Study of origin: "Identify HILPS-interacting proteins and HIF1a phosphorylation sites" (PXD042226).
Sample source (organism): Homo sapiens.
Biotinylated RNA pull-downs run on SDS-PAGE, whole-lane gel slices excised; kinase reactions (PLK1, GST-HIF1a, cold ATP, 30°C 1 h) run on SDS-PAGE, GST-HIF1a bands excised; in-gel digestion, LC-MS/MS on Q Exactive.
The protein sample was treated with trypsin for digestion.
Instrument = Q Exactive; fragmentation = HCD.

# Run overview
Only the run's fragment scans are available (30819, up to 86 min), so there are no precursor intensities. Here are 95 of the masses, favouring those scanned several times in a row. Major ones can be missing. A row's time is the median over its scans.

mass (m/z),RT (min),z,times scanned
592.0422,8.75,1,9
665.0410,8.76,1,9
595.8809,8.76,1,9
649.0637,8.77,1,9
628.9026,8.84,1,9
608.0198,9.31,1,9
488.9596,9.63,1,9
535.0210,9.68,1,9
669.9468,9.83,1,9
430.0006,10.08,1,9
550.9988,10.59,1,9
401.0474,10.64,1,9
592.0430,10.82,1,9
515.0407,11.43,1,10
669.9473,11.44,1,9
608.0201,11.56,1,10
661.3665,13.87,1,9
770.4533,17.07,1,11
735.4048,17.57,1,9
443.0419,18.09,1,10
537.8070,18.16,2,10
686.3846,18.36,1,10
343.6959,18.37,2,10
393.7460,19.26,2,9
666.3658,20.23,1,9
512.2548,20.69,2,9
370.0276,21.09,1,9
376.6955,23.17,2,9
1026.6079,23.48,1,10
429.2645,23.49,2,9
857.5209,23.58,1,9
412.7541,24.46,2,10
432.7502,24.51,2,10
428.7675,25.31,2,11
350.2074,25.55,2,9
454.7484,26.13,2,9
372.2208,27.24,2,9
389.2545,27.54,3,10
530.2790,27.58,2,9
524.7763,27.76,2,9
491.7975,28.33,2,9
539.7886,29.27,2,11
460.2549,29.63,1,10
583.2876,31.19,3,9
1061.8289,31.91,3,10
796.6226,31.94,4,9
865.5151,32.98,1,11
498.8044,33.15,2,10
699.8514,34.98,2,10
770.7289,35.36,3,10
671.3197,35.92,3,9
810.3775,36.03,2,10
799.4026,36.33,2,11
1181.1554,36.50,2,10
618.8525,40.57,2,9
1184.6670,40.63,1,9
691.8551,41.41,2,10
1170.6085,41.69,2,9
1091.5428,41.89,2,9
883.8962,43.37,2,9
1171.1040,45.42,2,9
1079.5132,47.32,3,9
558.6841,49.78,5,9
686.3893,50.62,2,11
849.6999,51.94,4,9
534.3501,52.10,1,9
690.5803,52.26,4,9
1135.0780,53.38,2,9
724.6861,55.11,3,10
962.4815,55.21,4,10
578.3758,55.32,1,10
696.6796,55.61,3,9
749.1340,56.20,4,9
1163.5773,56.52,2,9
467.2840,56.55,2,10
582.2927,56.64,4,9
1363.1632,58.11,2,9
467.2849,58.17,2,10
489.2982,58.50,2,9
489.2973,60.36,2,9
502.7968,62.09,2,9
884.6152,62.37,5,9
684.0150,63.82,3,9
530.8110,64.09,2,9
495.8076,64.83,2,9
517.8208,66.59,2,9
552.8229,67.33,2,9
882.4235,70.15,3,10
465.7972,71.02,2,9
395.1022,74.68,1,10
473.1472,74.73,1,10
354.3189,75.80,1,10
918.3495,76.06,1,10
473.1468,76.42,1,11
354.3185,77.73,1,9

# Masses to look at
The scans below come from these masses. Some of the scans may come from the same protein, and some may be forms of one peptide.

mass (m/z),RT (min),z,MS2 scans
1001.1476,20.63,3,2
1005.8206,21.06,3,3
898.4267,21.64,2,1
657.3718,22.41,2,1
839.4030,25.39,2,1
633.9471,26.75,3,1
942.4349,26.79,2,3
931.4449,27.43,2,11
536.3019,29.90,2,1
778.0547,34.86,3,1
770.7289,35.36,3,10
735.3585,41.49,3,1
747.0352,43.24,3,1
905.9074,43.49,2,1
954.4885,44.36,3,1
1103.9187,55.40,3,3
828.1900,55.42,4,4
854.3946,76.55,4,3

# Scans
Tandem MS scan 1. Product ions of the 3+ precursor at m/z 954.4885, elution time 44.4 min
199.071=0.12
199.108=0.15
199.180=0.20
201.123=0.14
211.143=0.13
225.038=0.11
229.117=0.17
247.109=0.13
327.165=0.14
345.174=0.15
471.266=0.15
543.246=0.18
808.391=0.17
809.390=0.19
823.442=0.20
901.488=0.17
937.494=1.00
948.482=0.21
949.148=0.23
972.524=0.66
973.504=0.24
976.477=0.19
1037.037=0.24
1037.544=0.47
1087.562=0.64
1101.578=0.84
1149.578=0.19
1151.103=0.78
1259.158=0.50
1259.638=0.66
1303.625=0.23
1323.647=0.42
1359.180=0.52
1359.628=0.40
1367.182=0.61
Match: KSESEVEEAAAIIAQRPDNPREFFK (good)
Source protein: Drebrin (DBN1, Q16643)
Peak annotations:
199.071=0.12 "?"
199.108=0.15 "b2-NH3"
199.180=0.20 "?"
201.123=0.14 "internal EV-CO"
211.143=0.13 "?"
225.038=0.11 "?"
229.117=0.17 "internal EV"
247.109=0.13 "?"
327.165=0.14 "b3-H2O"
345.174=0.15 "b3"
471.266=0.15 "?"
543.246=0.18 "b5-H2O"
808.391=0.17 "?"
809.390=0.19 "?"
823.442=0.20 "y6"
901.488=0.17 "y15++"
937.494=1.00 "y7"
948.482=0.21 "prec-H2O+++"
949.148=0.23 "?"
972.524=0.66 "y17++"
973.504=0.24 "?"
976.477=0.19 "?"
1037.037=0.24 "y18++"
1037.544=0.47 "y18++ iso1"
1087.562=0.64 "?"
1101.578=0.84 "y19++"
1149.578=0.19 "y9"
1151.103=0.78 "y20++"
1259.158=0.50 "y22++"
1259.638=0.66 "?"
1303.625=0.23 "?"
1323.647=0.42 "y23++"
1359.180=0.52 "?"
1359.628=0.40 "?"
1367.182=0.61 "y24++"

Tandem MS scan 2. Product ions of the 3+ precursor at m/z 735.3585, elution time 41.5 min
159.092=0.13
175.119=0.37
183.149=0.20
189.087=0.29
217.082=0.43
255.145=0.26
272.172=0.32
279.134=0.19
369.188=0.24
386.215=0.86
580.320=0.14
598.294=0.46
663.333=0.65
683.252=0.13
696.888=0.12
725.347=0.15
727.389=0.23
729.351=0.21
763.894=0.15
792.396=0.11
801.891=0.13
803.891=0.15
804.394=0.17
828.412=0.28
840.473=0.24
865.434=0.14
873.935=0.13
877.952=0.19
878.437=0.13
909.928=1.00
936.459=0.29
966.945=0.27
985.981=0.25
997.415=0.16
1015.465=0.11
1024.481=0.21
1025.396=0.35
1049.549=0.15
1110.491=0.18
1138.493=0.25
Match: SESEVEEAAAIIAQRPDNPR with a sodium ion in place of a proton (+21.982 Da); the site is not settled (tentative)
Source protein: Drebrin (DBN1, Q16643), if the peptide is right
Peak annotations:
159.092=0.13 "?"
175.119=0.37 "y1"
183.149=0.20 "?"
189.087=0.29 "a2"
217.082=0.43 "b2"
255.145=0.26 "y2-NH3"
272.172=0.32 "y2"
279.134=0.19 "?"
369.188=0.24 "y3-NH3"
386.215=0.86 "y3"
580.320=0.14 "?"
598.294=0.46 "y5"
663.333=0.65 "y18+++"
683.252=0.13 "b6"
696.888=0.12 "y13++"
725.347=0.15 "?"
727.389=0.23 "?"
729.351=0.21 "prec-H2O+++"
763.894=0.15 "?"
792.396=0.11 "?"
801.891=0.13 "?"
803.891=0.15 "b15++"
804.394=0.17 "b15++ iso1"
828.412=0.28 "y15-NH3++"
840.473=0.24 "?"
865.434=0.14 "y7-NH3"
873.935=0.13 "?"
877.952=0.19 "y16-NH3++"
878.437=0.13 "?"
909.928=1.00 "b17++"
936.459=0.29 "y8-NH3"
966.945=0.27 "b18++"
985.981=0.25 "y18-NH3++"
997.415=0.16 "a10"
1015.465=0.11 "b19++"
1024.481=0.21 "?"
1025.396=0.35 "b10"
1049.549=0.15 "y9-NH3"
1110.491=0.18 "a11"
1138.493=0.25 "b11"

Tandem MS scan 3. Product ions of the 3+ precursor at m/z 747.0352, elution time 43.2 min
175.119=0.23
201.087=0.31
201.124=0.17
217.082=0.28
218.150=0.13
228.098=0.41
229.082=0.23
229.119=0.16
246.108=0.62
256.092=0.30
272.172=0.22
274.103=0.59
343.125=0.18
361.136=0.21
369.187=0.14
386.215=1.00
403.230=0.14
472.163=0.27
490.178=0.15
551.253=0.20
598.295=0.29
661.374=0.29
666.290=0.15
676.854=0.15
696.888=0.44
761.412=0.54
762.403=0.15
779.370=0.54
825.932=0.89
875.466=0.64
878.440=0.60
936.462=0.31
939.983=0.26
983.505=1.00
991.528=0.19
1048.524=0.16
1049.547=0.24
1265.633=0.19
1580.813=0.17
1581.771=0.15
Match: [Carbamidomethyl]-SESEVEEAAAIIAQRPDNPR (tentative); SE[Carbamidomethyl]SEVEEAAAIIAQRPDNPR (speculative)
These differ only in where the modification sits.
Source protein: Drebrin (DBN1, Q16643), if the peptide is right
Peak annotations, assuming the first:
175.119=0.23 "y1"
201.087=0.31 "internal EA"
201.124=0.17 "internal EV-CO"
217.082=0.28 "internal ES"
218.150=0.13 "?"
228.098=0.41 "?"
229.082=0.23 "?"
229.119=0.16 "internal EV"
246.108=0.62 "a2"
256.092=0.30 "b2-H2O"
272.172=0.22 "y2"
274.103=0.59 "b2"
343.125=0.18 "b3-H2O"
361.136=0.21 "b3"
369.187=0.14 "y3-NH3"
386.215=1.00 "y3"
403.230=0.14 "?"
472.163=0.27 "b4-H2O"
490.178=0.15 "b4"
551.253=0.20 "?"
598.295=0.29 "y5"
661.374=0.29 "y12++"
666.290=0.15 "?"
676.854=0.15 "?"
696.888=0.44 "y13++"
761.412=0.54 "y14++"
762.403=0.15 "?"
779.370=0.54 "?"
825.932=0.89 "y15++"
875.466=0.64 "y16++"
878.440=0.60 "?"
936.462=0.31 "y8-NH3"
939.983=0.26 "y17++"
983.505=1.00 "y18++"
991.528=0.19 "?"
1048.524=0.16 "?"
1049.547=0.24 "y9-NH3"
1265.633=0.19 "?"
1580.813=0.17 "?"
1581.771=0.15 "?"

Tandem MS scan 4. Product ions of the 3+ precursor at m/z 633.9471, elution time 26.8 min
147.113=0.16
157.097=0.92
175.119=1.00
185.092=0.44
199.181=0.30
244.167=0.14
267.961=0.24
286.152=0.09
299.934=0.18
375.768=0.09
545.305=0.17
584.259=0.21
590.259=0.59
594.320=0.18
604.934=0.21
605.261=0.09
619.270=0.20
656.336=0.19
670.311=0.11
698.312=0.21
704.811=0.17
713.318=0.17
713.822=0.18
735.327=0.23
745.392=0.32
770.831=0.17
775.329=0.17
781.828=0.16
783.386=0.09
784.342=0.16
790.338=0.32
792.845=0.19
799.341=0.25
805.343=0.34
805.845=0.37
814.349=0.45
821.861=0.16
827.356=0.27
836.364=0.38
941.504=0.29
Match: no peptide assigned

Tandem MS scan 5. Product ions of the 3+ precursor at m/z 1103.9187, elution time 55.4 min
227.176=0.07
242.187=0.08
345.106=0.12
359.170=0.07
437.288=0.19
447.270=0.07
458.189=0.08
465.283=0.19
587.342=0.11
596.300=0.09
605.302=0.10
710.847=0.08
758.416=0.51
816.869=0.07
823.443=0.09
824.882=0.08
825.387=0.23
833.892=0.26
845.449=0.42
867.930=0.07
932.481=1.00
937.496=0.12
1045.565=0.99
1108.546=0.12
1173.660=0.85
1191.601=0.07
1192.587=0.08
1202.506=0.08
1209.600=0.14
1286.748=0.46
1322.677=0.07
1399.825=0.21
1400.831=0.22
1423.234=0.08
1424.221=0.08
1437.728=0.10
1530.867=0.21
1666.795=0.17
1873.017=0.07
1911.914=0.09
Match: IITHPNFNGNTLDNDIMLIKLSSPATLNSR (firm)
Source protein: Trypsin (P00761, Sus scrofa), a common contaminant
Peak annotations:
227.176=0.07 "b2"
242.187=0.08 "internal IK"
345.106=0.12 "internal DND"
359.170=0.07 "y3-NH3"
437.288=0.19 "a4"
447.270=0.07 "b4-H2O"
458.189=0.08 "internal LDND"
465.283=0.19 "b4"
587.342=0.11 "y11++"
596.300=0.09 "b11-H2O++"
605.302=0.10 "b11++"
710.847=0.08 "b13-NH3++"
758.416=0.51 "y7"
816.869=0.07 "?"
823.443=0.09 "b7"
824.882=0.08 "b15-H2O++"
825.387=0.23 "b15-NH3++"
833.892=0.26 "b15++"
845.449=0.42 "y8"
867.930=0.07 "?"
932.481=1.00 "y9"
937.496=0.12 "b8"
1045.565=0.99 "y10"
1108.546=0.12 "b10"
1173.660=0.85 "y11"
1191.601=0.07 "b11-H2O"
1192.587=0.08 "b11-NH3"
1202.506=0.08 "?"
1209.600=0.14 "b11"
1286.748=0.46 "y12"
1322.677=0.07 "b12"
1399.825=0.21 "y13"
1400.831=0.22 "y13 iso1"
1423.234=0.08 "y26++"
1424.221=0.08 "?"
1437.728=0.10 "b13"
1530.867=0.21 "y14"
1666.795=0.17 "b15"
1873.017=0.07 "y17"
1911.914=0.09 "?"

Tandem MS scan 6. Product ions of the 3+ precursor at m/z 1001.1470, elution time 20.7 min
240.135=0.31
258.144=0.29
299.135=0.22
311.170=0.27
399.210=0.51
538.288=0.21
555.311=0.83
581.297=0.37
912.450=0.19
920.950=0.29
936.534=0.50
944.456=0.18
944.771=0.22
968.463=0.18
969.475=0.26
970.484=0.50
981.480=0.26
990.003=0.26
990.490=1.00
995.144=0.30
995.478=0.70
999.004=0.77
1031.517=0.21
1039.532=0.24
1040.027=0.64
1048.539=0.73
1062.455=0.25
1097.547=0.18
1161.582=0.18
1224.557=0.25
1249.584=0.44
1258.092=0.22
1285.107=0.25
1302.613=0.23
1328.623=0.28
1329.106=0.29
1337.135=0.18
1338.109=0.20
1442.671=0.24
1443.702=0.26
Match: VASASAGSC[Carbamidomethyl]DVPSPFNHRPGSHLDSHRR (good)
Source protein: Drebrin (DBN1, Q16643)
Peak annotations:
240.135=0.31 "b3-H2O"
258.144=0.29 "b3"
299.135=0.22 "?"
311.170=0.27 "b4-H2O"
399.210=0.51 "?"
538.288=0.21 "y4-NH3"
555.311=0.83 "y4"
581.297=0.37 "y10++"
912.450=0.19 "?"
920.950=0.29 "?"
936.534=0.50 "?"
944.456=0.18 "?"
944.771=0.22 "?"
968.463=0.18 "?"
969.475=0.26 "?"
970.484=0.50 "?"
981.480=0.26 "?"
990.003=0.26 "y17-H2O++"
990.490=1.00 "y8-NH3"
995.144=0.30 "prec-H2O+++"
995.478=0.70 "prec-NH3+++"
999.004=0.77 "y17++"
1031.517=0.21 "?"
1039.532=0.24 "y18-H2O++"
1040.027=0.64 "y18-NH3++"
1048.539=0.73 "y18++"
1062.455=0.25 "?"
1097.547=0.18 "y19-NH3++"
1161.582=0.18 "y10"
1224.557=0.25 "?"
1249.584=0.44 "y22-NH3++"
1258.092=0.22 "y22++"
1285.107=0.25 "y23-NH3++"
1302.613=0.23 "?"
1328.623=0.28 "y24-NH3++"
1329.106=0.29 "?"
1337.135=0.18 "y24++"
1338.109=0.20 "?"
1442.671=0.24 "y27-H2O++"
1443.702=0.26 "?"

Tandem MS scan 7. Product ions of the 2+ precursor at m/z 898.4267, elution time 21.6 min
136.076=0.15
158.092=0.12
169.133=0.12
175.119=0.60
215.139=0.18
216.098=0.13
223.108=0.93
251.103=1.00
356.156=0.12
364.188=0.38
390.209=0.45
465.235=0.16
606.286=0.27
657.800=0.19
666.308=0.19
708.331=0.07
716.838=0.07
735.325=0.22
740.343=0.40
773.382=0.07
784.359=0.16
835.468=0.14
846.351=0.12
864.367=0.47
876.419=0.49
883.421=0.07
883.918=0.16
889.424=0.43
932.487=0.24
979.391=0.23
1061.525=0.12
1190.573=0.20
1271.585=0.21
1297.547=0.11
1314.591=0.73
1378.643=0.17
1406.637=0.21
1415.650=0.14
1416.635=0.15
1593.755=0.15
Match: SYLTPVRDEESESQR (firm)
Source protein: Protein phosphatase 1 regulatory subunit 12A (PPP1R12A, O14974)
Peak annotations:
136.076=0.15 "Imm-Y"
158.092=0.12 "y1-NH3"
169.133=0.12 "?"
175.119=0.60 "y1"
215.139=0.18 "internal LT"
216.098=0.13 "internal SQ"
223.108=0.93 "a2"
251.103=1.00 "b2"
356.156=0.12 "?"
364.188=0.38 "b3"
390.209=0.45 "y3"
465.235=0.16 "b4"
606.286=0.27 "y5"
657.800=0.19 "y11-NH3++"
666.308=0.19 "y11++"
708.331=0.07 "y12-NH3++"
716.838=0.07 "y12++"
735.325=0.22 "y6"
740.343=0.40 "?"
773.382=0.07 "y13++"
784.359=0.16 "?"
835.468=0.14 "?"
846.351=0.12 "y7-H2O"
864.367=0.47 "y7"
876.419=0.49 "?"
883.421=0.07 "?"
883.918=0.16 "?"
889.424=0.43 "prec-H2O++"
932.487=0.24 "b8"
979.391=0.23 "y8"
1061.525=0.12 "b9"
1190.573=0.20 "b10"
1271.585=0.21 "?"
1297.547=0.11 "?"
1314.591=0.73 "y11-NH3"
1378.643=0.17 "a12"
1406.637=0.21 "b12"
1415.650=0.14 "y12-NH3"
1416.635=0.15 "?"
1593.755=0.15 "?"

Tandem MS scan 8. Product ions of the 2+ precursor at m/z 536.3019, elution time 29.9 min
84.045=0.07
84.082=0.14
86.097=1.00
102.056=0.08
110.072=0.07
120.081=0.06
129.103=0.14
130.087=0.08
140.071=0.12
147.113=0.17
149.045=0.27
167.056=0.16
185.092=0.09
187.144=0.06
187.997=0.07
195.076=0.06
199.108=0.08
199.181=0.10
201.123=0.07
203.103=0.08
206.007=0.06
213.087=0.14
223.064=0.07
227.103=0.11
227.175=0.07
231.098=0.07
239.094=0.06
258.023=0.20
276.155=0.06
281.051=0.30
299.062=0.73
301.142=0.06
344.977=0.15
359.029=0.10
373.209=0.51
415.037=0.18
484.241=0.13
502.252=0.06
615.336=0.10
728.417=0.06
Match: ETLIIEPEK (firm)
Source protein: Protein phosphatase 1 regulatory subunit 12A (PPP1R12A, O14974)
Peak annotations:
84.045=0.07 "Imm-E-H2O"
84.082=0.14 "Imm-K-NH3"
86.097=1.00 "Imm-L/I"
102.056=0.08 "a1"
110.072=0.07 "?"
120.081=0.06 "?"
129.103=0.14 "y1-H2O"
130.087=0.08 "y1-NH3"
140.071=0.12 "?"
147.113=0.17 "y1"
149.045=0.27 "?"
167.056=0.16 "?"
185.092=0.09 "?"
187.144=0.06 "?"
187.997=0.07 "?"
195.076=0.06 "?"
199.108=0.08 "internal EP-CO"
199.181=0.10 "internal LI-CO"
201.123=0.07 "?"
203.103=0.08 "a2"
206.007=0.06 "?"
213.087=0.14 "b2-H2O"
223.064=0.07 "?"
227.103=0.11 "internal EP"
227.175=0.07 "internal LI"
231.098=0.07 "b2"
239.094=0.06 "?"
258.023=0.20 "?"
276.155=0.06 "y2"
281.051=0.30 "?"
299.062=0.73 "?"
301.142=0.06 "?"
344.977=0.15 "?"
359.029=0.10 "?"
373.209=0.51 "y3"
415.037=0.18 "?"
484.241=0.13 "y4-H2O"
502.252=0.06 "y4"
615.336=0.10 "y5"
728.417=0.06 "y6"

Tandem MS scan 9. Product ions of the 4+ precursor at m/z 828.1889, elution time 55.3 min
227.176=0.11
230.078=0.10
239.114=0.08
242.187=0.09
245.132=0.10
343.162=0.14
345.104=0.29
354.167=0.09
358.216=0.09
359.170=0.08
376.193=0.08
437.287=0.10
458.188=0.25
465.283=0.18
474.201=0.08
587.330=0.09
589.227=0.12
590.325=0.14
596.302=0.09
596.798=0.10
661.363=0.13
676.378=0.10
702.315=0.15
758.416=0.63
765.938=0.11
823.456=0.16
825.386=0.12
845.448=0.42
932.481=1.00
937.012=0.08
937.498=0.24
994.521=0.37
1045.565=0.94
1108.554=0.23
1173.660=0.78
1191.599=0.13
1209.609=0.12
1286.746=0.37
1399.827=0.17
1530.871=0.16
The same neutral mass as scan 5, in a different charge state and at about the same time. Recurring here: that scan's y8, y9, y10, y11, y11++, y12, y13 and y14.
Match: IITHPNFNGNTLDNDIMLIKLSSPATLNSR (firm)
Source protein: Trypsin (P00761, Sus scrofa), a common contaminant
Peak annotations:
227.176=0.11 "b2"
230.078=0.10 "internal DN"
239.114=0.08 "internal TH"
242.187=0.09 "internal IK"
245.132=0.10 "internal IM"
343.162=0.14 "internal LDN"
345.104=0.29 "internal DND"
354.167=0.09 "?"
358.216=0.09 "internal IML"
359.170=0.08 "y3-NH3"
376.193=0.08 "y3"
437.287=0.10 "a4"
458.188=0.25 "internal LDND"
465.283=0.18 "b4"
474.201=0.08 "internal NDIM"
587.330=0.09 "y11++"
589.227=0.12 "?"
590.325=0.14 "y5"
596.302=0.09 "b11-H2O++"
596.798=0.10 "?"
661.363=0.13 "y6"
676.378=0.10 "b6"
702.315=0.15 "?"
758.416=0.63 "y7"
765.938=0.11 "y14++"
823.456=0.16 "?"
825.386=0.12 "b15-NH3++"
845.448=0.42 "y8"
932.481=1.00 "y9"
937.012=0.08 "y17++"
937.498=0.24 "b8"
994.521=0.37 "?"
1045.565=0.94 "y10"
1108.554=0.23 "b10"
1173.660=0.78 "y11"
1191.599=0.13 "b11-H2O"
1209.609=0.12 "b11"
1286.746=0.37 "y12"
1399.827=0.17 "y13"
1530.871=0.16 "y14"

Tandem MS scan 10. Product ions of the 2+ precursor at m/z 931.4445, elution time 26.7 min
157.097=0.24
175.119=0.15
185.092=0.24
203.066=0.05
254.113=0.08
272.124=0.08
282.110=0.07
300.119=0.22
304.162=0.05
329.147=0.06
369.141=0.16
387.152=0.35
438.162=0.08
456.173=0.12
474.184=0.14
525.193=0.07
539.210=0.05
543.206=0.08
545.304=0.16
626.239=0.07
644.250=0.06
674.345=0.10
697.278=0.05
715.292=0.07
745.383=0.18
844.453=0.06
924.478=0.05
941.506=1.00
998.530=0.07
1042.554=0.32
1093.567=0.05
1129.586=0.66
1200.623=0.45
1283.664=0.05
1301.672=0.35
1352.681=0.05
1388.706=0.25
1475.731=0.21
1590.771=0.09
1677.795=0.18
Match: SPSDSSTASTPVAEQIER (firm)
Source protein: Drebrin (DBN1, Q16643)
Peak annotations:
157.097=0.24 "a2"
175.119=0.15 "y1"
185.092=0.24 "b2"
203.066=0.05 "internal SD"
254.113=0.08 "b3-H2O"
272.124=0.08 "b3"
282.110=0.07 "internal PSD-H2O"
300.119=0.22 "internal PSD"
304.162=0.05 "y2"
329.147=0.06 "internal AEQ"
369.141=0.16 "b4-H2O"
387.152=0.35 "b4"
438.162=0.08 "?"
456.173=0.12 "b5-H2O"
474.184=0.14 "b5"
525.193=0.07 "?"
539.210=0.05 "?"
543.206=0.08 "b6-H2O"
545.304=0.16 "y4"
626.239=0.07 "?"
644.250=0.06 "b7-H2O"
674.345=0.10 "y5"
697.278=0.05 "?"
715.292=0.07 "b8-H2O"
745.383=0.18 "y6"
844.453=0.06 "y7"
924.478=0.05 "y8-NH3"
941.506=1.00 "y8"
998.530=0.07 "?"
1042.554=0.32 "y9"
1093.567=0.05 "?"
1129.586=0.66 "y10"
1200.623=0.45 "y11"
1283.664=0.05 "y12-H2O"
1301.672=0.35 "y12"
1352.681=0.05 "?"
1388.706=0.25 "y13"
1475.731=0.21 "y14"
1590.771=0.09 "y15"
1677.795=0.18 "y16"

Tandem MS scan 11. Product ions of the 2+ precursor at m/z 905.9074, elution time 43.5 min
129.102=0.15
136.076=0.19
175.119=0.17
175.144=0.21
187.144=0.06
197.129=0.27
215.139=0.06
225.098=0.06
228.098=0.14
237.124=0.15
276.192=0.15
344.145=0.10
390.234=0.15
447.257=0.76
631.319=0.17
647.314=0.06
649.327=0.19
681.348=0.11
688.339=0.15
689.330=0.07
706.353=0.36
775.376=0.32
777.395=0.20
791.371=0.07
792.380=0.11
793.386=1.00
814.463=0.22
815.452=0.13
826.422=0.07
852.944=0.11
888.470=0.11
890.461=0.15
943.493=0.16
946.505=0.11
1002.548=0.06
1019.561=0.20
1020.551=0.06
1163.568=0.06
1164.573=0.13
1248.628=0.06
Match: none found

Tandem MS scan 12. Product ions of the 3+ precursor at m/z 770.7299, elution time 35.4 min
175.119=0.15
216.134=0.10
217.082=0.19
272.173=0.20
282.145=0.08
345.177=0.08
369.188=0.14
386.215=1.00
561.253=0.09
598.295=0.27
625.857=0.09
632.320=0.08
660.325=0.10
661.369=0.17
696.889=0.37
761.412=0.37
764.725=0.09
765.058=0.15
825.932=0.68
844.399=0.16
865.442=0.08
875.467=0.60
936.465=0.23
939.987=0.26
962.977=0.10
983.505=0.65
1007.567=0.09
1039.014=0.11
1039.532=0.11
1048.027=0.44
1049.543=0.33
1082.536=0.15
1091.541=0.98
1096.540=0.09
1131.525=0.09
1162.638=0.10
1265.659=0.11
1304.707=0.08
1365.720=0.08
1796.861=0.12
Compared with scan 1, the neutral mass is about 551.28 Da lighter. Shared peaks include that scan's b3. Shifted by that mass, divided by the ion's charge: scan 1's y6 to 272.173 (y2 here), y7 to 386.215 (y3 here), y9 to 598.295 (y5 here), y15++ to 625.857 (y11++ here), y17++ to 696.889 (y13++ here).
Match: KSESEVEEAAAIIAQRPDNPR (firm)
Source protein: Drebrin (DBN1, Q16643)
Peak annotations:
175.119=0.15 "y1"
216.134=0.10 "b2"
217.082=0.19 "internal SE"
272.173=0.20 "y2"
282.145=0.08 "?"
345.177=0.08 "b3"
369.188=0.14 "y3-NH3"
386.215=1.00 "y3"
561.253=0.09 "b5"
598.295=0.27 "y5"
625.857=0.09 "y11++"
632.320=0.08 "?"
660.325=0.10 "b6"
661.369=0.17 "y12++"
696.889=0.37 "y13++"
761.412=0.37 "y14++"
764.725=0.09 "prec-H2O+++"
765.058=0.15 "prec-NH3+++"
825.932=0.68 "y15++"
844.399=0.16 "?"
865.442=0.08 "?"
875.467=0.60 "y16++"
936.465=0.23 "y8-NH3"
939.987=0.26 "y17++"
962.977=0.10 "b18++"
983.505=0.65 "y18++"
1007.567=0.09 "?"
1039.014=0.11 "y19-H2O++"
1039.532=0.11 "?"
1048.027=0.44 "y19++"
1049.543=0.33 "y9-NH3"
1082.536=0.15 "y20-H2O++"
1091.541=0.98 "y20++"
1096.540=0.09 "?"
1131.525=0.09 "b11"
1162.638=0.10 "y10-NH3"
1265.659=0.11 "?"
1304.707=0.08 "y12-NH3"
1365.720=0.08 "?"
1796.861=0.12 "?"

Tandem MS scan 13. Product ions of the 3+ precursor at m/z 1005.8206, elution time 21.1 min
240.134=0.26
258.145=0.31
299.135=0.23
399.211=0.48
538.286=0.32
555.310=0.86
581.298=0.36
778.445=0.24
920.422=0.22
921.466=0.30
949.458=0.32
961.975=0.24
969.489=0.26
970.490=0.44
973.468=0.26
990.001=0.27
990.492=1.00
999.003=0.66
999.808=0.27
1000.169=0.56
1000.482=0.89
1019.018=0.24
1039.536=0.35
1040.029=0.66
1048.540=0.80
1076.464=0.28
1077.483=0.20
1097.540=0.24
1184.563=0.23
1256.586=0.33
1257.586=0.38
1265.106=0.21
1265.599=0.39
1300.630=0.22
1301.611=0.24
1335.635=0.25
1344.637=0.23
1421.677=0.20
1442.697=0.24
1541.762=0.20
Match: VASASAGSC[Propionamide]DVPSPFNHRPGSHLDSHRR (speculative)
Source protein: Drebrin (DBN1, Q16643), if the peptide is right
Peak annotations:
240.134=0.26 "b3-H2O"
258.145=0.31 "b3"
299.135=0.23 "?"
399.211=0.48 "?"
538.286=0.32 "y4-NH3"
555.310=0.86 "y4"
581.298=0.36 "y10++"
778.445=0.24 "?"
920.422=0.22 "?"
921.466=0.30 "?"
949.458=0.32 "?"
961.975=0.24 "?"
969.489=0.26 "?"
970.490=0.44 "?"
973.468=0.26 "?"
990.001=0.27 "y17-H2O++"
990.492=1.00 "y8-NH3"
999.003=0.66 "y17++"
999.808=0.27 "prec-H2O+++"
1000.169=0.56 "?"
1000.482=0.89 "?"
1019.018=0.24 "?"
1039.536=0.35 "y18-H2O++"
1040.029=0.66 "y18-NH3++"
1048.540=0.80 "y18++"
1076.464=0.28 "?"
1077.483=0.20 "?"
1097.540=0.24 "y19-NH3++"
1184.563=0.23 "y20-NH3++"
1256.586=0.33 "y22-NH3++"
1257.586=0.38 "?"
1265.106=0.21 "y22++"
1265.599=0.39 "b25-H2O++"
1300.630=0.22 "y23++"
1301.611=0.24 "?"
1335.635=0.25 "y24-NH3++"
1344.637=0.23 "?"
1421.677=0.20 "?"
1442.697=0.24 "?"
1541.762=0.20 "?"

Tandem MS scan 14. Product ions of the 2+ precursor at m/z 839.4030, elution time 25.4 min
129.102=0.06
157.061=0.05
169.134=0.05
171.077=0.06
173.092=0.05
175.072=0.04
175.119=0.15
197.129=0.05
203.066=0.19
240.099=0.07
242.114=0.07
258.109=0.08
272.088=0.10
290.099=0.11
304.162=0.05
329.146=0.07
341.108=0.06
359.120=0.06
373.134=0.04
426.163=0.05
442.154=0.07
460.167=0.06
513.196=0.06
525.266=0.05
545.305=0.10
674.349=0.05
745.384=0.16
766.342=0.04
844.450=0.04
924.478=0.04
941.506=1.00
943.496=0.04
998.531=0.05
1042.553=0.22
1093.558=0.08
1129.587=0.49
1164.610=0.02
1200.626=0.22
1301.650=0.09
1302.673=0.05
Relative to scan 10, the neutral mass is about 184.08 Da lighter. Recurring here: scan 10's y4, y5, y6, y7, y8, y9, y10 and y11. Moved by the same mass: that scan's b4 to 203.066 (b2 here), b5 to 290.099 (b3 here).
Match: SDSSTASTPVAEQIER (firm)
Source protein: Drebrin (DBN1, Q16643)
Peak annotations:
129.102=0.06 "?"
157.061=0.05 "?"
169.134=0.05 "internal PV-CO"
171.077=0.06 "?"
173.092=0.05 "internal TA"
175.072=0.04 "a2"
175.119=0.15 "y1"
197.129=0.05 "internal PV"
203.066=0.19 "b2"
240.099=0.07 "internal EQ-H2O"
242.114=0.07 "?"
258.109=0.08 "internal EQ"
272.088=0.10 "b3-H2O"
290.099=0.11 "b3"
304.162=0.05 "y2"
329.146=0.07 "internal AEQ"
341.108=0.06 "?"
359.120=0.06 "b4-H2O"
373.134=0.04 "?"
426.163=0.05 "?"
442.154=0.07 "?"
460.167=0.06 "b5-H2O"
513.196=0.06 "?"
525.266=0.05 "internal PVAEQ"
545.305=0.10 "y4"
674.349=0.05 "y5"
745.384=0.16 "y6"
766.342=0.04 "?"
844.450=0.04 "y7"
924.478=0.04 "y8-NH3"
941.506=1.00 "y8"
943.496=0.04 "?"
998.531=0.05 "?"
1042.553=0.22 "y9"
1093.558=0.08 "?"
1129.587=0.49 "y10"
1164.610=0.02 "?"
1200.626=0.22 "y11"
1301.650=0.09 "?"
1302.673=0.05 "?"

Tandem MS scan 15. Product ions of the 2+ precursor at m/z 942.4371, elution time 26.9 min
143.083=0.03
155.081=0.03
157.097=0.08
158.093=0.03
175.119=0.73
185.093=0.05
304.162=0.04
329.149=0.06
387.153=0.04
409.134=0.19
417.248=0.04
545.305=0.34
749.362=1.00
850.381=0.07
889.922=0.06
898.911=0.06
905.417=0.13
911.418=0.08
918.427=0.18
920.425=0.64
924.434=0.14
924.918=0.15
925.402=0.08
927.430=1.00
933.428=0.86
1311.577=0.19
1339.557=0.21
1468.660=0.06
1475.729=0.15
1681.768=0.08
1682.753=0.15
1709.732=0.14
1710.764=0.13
Match: SPSDSSTASTPVAEQIER plus a sodium ion in place of a proton (+21.982 Da), site not determined (tentative)
Source protein: Drebrin (DBN1, Q16643), if the peptide is right
Peak annotations:
143.083=0.03 "?"
155.081=0.03 "?"
157.097=0.08 "a2"
158.093=0.03 "y1-NH3"
175.119=0.73 "y1"
185.093=0.05 "b2"
304.162=0.04 "y2"
329.149=0.06 "?"
387.153=0.04 "?"
409.134=0.19 "b4"
417.248=0.04 "y3"
545.305=0.34 "y4"
749.362=1.00 "?"
850.381=0.07 "y16++"
889.922=0.06 "y17-H2O++"
898.911=0.06 "y17++"
905.417=0.13 "?"
911.418=0.08 "?"
918.427=0.18 "?"
920.425=0.64 "?"
924.434=0.14 "?"
924.918=0.15 "?"
925.402=0.08 "?"
927.430=1.00 "?"
933.428=0.86 "prec-H2O++"
1311.577=0.19 "?"
1339.557=0.21 "b14"
1468.660=0.06 "?"
1475.729=0.15 "y14"
1681.768=0.08 "y16-H2O"
1682.753=0.15 "y16-NH3"
1709.732=0.14 "b17"
1710.764=0.13 "?"

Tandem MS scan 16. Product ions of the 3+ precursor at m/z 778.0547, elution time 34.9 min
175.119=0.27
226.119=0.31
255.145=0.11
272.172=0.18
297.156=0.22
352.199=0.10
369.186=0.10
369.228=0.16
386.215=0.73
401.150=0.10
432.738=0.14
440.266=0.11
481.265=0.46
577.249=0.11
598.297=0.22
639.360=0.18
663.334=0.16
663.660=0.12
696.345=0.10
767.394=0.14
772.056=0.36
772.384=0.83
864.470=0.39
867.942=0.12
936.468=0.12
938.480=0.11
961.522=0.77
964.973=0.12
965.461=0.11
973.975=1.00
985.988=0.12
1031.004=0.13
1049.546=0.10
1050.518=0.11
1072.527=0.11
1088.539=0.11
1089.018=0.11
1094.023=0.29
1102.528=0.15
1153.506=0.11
Match: KSESEVEEAAAIIAQRPDNPR and a sodium ion in place of a proton (+21.982 Da), position not fixed by the fragments (tentative)
Source protein: Drebrin (DBN1, Q16643), if the peptide is right
Peak annotations:
175.119=0.27 "y1"
226.119=0.31 "?"
255.145=0.11 "y2-NH3"
272.172=0.18 "y2"
297.156=0.22 "?"
352.199=0.10 "?"
369.186=0.10 "y3-NH3"
369.228=0.16 "?"
386.215=0.73 "y3"
401.150=0.10 "?"
432.738=0.14 "?"
440.266=0.11 "?"
481.265=0.46 "?"
577.249=0.11 "b11++"
598.297=0.22 "y5"
639.360=0.18 "?"
663.334=0.16 "?"
663.660=0.12 "?"
696.345=0.10 "?"
767.394=0.14 "?"
772.056=0.36 "prec-H2O+++"
772.384=0.83 "prec-NH3+++"
864.470=0.39 "?"
867.942=0.12 "b16++"
936.468=0.12 "y8-NH3"
938.480=0.11 "?"
961.522=0.77 "?"
964.973=0.12 "b18-H2O++"
965.461=0.11 "b18-NH3++"
973.975=1.00 "b18++"
985.988=0.12 "?"
1031.004=0.13 "b19++"
1049.546=0.10 "y9-NH3"
1050.518=0.11 "y19-NH3++"
1072.527=0.11 "?"
1088.539=0.11 "?"
1089.018=0.11 "?"
1094.023=0.29 "y20-NH3++"
1102.528=0.15 "y20++"
1153.506=0.11 "b11"

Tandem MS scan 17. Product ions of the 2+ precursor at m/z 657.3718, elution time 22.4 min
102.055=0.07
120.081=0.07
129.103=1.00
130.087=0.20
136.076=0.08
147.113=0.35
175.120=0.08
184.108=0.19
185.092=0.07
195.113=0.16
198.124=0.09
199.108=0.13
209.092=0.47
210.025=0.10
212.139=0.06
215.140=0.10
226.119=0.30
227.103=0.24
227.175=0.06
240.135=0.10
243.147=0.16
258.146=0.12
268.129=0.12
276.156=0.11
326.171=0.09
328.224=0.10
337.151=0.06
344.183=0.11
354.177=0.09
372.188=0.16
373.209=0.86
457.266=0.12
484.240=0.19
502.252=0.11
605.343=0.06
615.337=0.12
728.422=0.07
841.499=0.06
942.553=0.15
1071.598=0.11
Compared with scan 8, this peptide measures about 242.14 Da heavier. Recurring here: scan 8's y1, y2, y3, y4, y5 and y6.
Match: NKETLIIEPEK (firm)
Source protein: Protein phosphatase 1 regulatory subunit 12A (PPP1R12A, O14974)
Peak annotations:
102.055=0.07 "Imm-E"
120.081=0.07 "?"
129.103=1.00 "y1-H2O"
130.087=0.20 "y1-NH3"
136.076=0.08 "?"
147.113=0.35 "y1"
175.120=0.08 "?"
184.108=0.19 "?"
185.092=0.07 "?"
195.113=0.16 "?"
198.124=0.09 "?"
199.108=0.13 "internal EP-CO"
209.092=0.47 "internal EP-H2O"
210.025=0.10 "?"
212.139=0.06 "?"
215.140=0.10 "internal TL"
226.119=0.30 "b2-NH3"
227.103=0.24 "internal EP"
227.175=0.06 "internal LI"
240.135=0.10 "?"
243.147=0.16 "b2"
258.146=0.12 "y2-H2O"
268.129=0.12 "?"
276.156=0.11 "y2"
326.171=0.09 "internal ETL-H2O"
328.224=0.10 "internal TLI"
337.151=0.06 "?"
344.183=0.11 "internal ETL"
354.177=0.09 "b3-H2O"
372.188=0.16 "b3"
373.209=0.86 "y3"
457.266=0.12 "internal ETLI"
484.240=0.19 "y4-H2O"
502.252=0.11 "y4"
605.343=0.06 "?"
615.337=0.12 "y5"
728.422=0.07 "y6"
841.499=0.06 "y7"
942.553=0.15 "y8"
1071.598=0.11 "y9"

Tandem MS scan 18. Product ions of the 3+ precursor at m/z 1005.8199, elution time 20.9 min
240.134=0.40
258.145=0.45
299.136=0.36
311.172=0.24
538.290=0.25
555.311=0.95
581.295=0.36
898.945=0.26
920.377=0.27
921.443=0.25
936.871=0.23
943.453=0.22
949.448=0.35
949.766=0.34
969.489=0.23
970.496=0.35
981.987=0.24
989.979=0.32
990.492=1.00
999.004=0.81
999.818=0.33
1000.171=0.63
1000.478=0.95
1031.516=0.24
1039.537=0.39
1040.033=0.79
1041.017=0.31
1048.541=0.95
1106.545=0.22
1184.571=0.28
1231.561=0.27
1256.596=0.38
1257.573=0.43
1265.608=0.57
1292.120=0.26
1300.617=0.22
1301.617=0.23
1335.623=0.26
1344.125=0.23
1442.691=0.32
Match: VASASAGSC[Propionamide]DVPSPFNHRPGSHLDSHRR (speculative)
Source protein: Drebrin (DBN1, Q16643), if the peptide is right
Peak annotations:
240.134=0.40 "b3-H2O"
258.145=0.45 "b3"
299.136=0.36 "?"
311.172=0.24 "b4-H2O"
538.290=0.25 "y4-NH3"
555.311=0.95 "y4"
581.295=0.36 "y10++"
898.945=0.26 "?"
920.377=0.27 "b10"
921.443=0.25 "?"
936.871=0.23 "?"
943.453=0.22 "?"
949.448=0.35 "?"
949.766=0.34 "?"
969.489=0.23 "?"
970.496=0.35 "?"
981.987=0.24 "?"
989.979=0.32 "?"
990.492=1.00 "y8-NH3"
999.004=0.81 "y17++"
999.818=0.33 "prec-H2O+++"
1000.171=0.63 "?"
1000.478=0.95 "?"
1031.516=0.24 "?"
1039.537=0.39 "y18-H2O++"
1040.033=0.79 "y18-NH3++"
1041.017=0.31 "?"
1048.541=0.95 "y18++"
1106.545=0.22 "?"
1184.571=0.28 "y20-NH3++"
1231.561=0.27 "?"
1256.596=0.38 "y22-NH3++"
1257.573=0.43 "?"
1265.608=0.57 "?"
1292.120=0.26 "?"
1300.617=0.22 "y23++"
1301.617=0.23 "?"
1335.623=0.26 "y24-NH3++"
1344.125=0.23 "y24++"
1442.691=0.32 "?"

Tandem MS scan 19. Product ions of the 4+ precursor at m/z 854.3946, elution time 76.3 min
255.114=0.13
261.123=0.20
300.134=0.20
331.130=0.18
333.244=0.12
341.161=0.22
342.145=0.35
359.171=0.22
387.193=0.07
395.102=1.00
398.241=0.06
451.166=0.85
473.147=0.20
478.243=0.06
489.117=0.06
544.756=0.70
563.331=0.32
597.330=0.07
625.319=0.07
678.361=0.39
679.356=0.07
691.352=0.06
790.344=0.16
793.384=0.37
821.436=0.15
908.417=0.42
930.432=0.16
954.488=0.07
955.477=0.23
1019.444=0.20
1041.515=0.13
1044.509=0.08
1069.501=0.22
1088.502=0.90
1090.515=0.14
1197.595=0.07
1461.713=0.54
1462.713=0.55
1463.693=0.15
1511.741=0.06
Match: none found

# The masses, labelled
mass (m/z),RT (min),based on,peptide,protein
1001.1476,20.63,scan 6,VASASAGSC[Carbamidomethyl]DVPSPFNHRPGSHLDSHRR,DBN1
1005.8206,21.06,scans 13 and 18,VASASAGSC[Propionamide]DVPSPFNHRPGSHLDSHRR (only a guess),"DBN1, if the peptide is right"
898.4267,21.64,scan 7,SYLTPVRDEESESQR,PPP1R12A
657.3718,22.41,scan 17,NKETLIIEPEK,PPP1R12A
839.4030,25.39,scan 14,SDSSTASTPVAEQIER,DBN1
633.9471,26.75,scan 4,no label,-
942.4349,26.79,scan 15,"SPSDSSTASTPVAEQIER and a sodium ion in place of a proton (+21.982 Da), position not fixed by the fragments (only a guess)","DBN1, if the peptide is right"
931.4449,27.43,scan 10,SPSDSSTASTPVAEQIER,DBN1
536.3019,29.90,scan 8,ETLIIEPEK,PPP1R12A
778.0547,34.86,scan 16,KSESEVEEAAAIIAQRPDNPR with a sodium ion in place of a proton (+21.982 Da) (unlocalised) (only a guess),"DBN1, if the peptide is right"
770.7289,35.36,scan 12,KSESEVEEAAAIIAQRPDNPR,DBN1
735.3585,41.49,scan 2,SESEVEEAAAIIAQRPDNPR + a sodium ion in place of a proton (+21.982 Da) (site open) (only a guess),"DBN1, if the peptide is right"
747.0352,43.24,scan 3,[Carbamidomethyl]-SESEVEEAAAIIAQRPDNPR (uncertain),"DBN1, if the peptide is right"
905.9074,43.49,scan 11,no label,-
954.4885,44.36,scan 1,KSESEVEEAAAIIAQRPDNPREFFK,DBN1
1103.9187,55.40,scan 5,IITHPNFNGNTLDNDIMLIKLSSPATLNSR,"Trypsin (P00761) of Sus scrofa, a contaminant"
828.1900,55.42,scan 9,IITHPNFNGNTLDNDIMLIKLSSPATLNSR,"Trypsin (P00761) of Sus scrofa, a contaminant"
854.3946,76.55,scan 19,no label,-

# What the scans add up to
- Scans 1, 6, 10, 12 and 14: 5 peptides of Drebrin (DBN1, Q16643). These scans cover residues 271-295, 300-327 and 337-354 of its 649 residues. Scans 2, 3, 13, 15, 16 and 18 may belong here too.
- Scans 7, 8 and 17: 3 peptides of Protein phosphatase 1 regulatory subunit 12A (PPP1R12A, O14974). These scans cover residues 319-329 and 668-682 of its 1030 residues.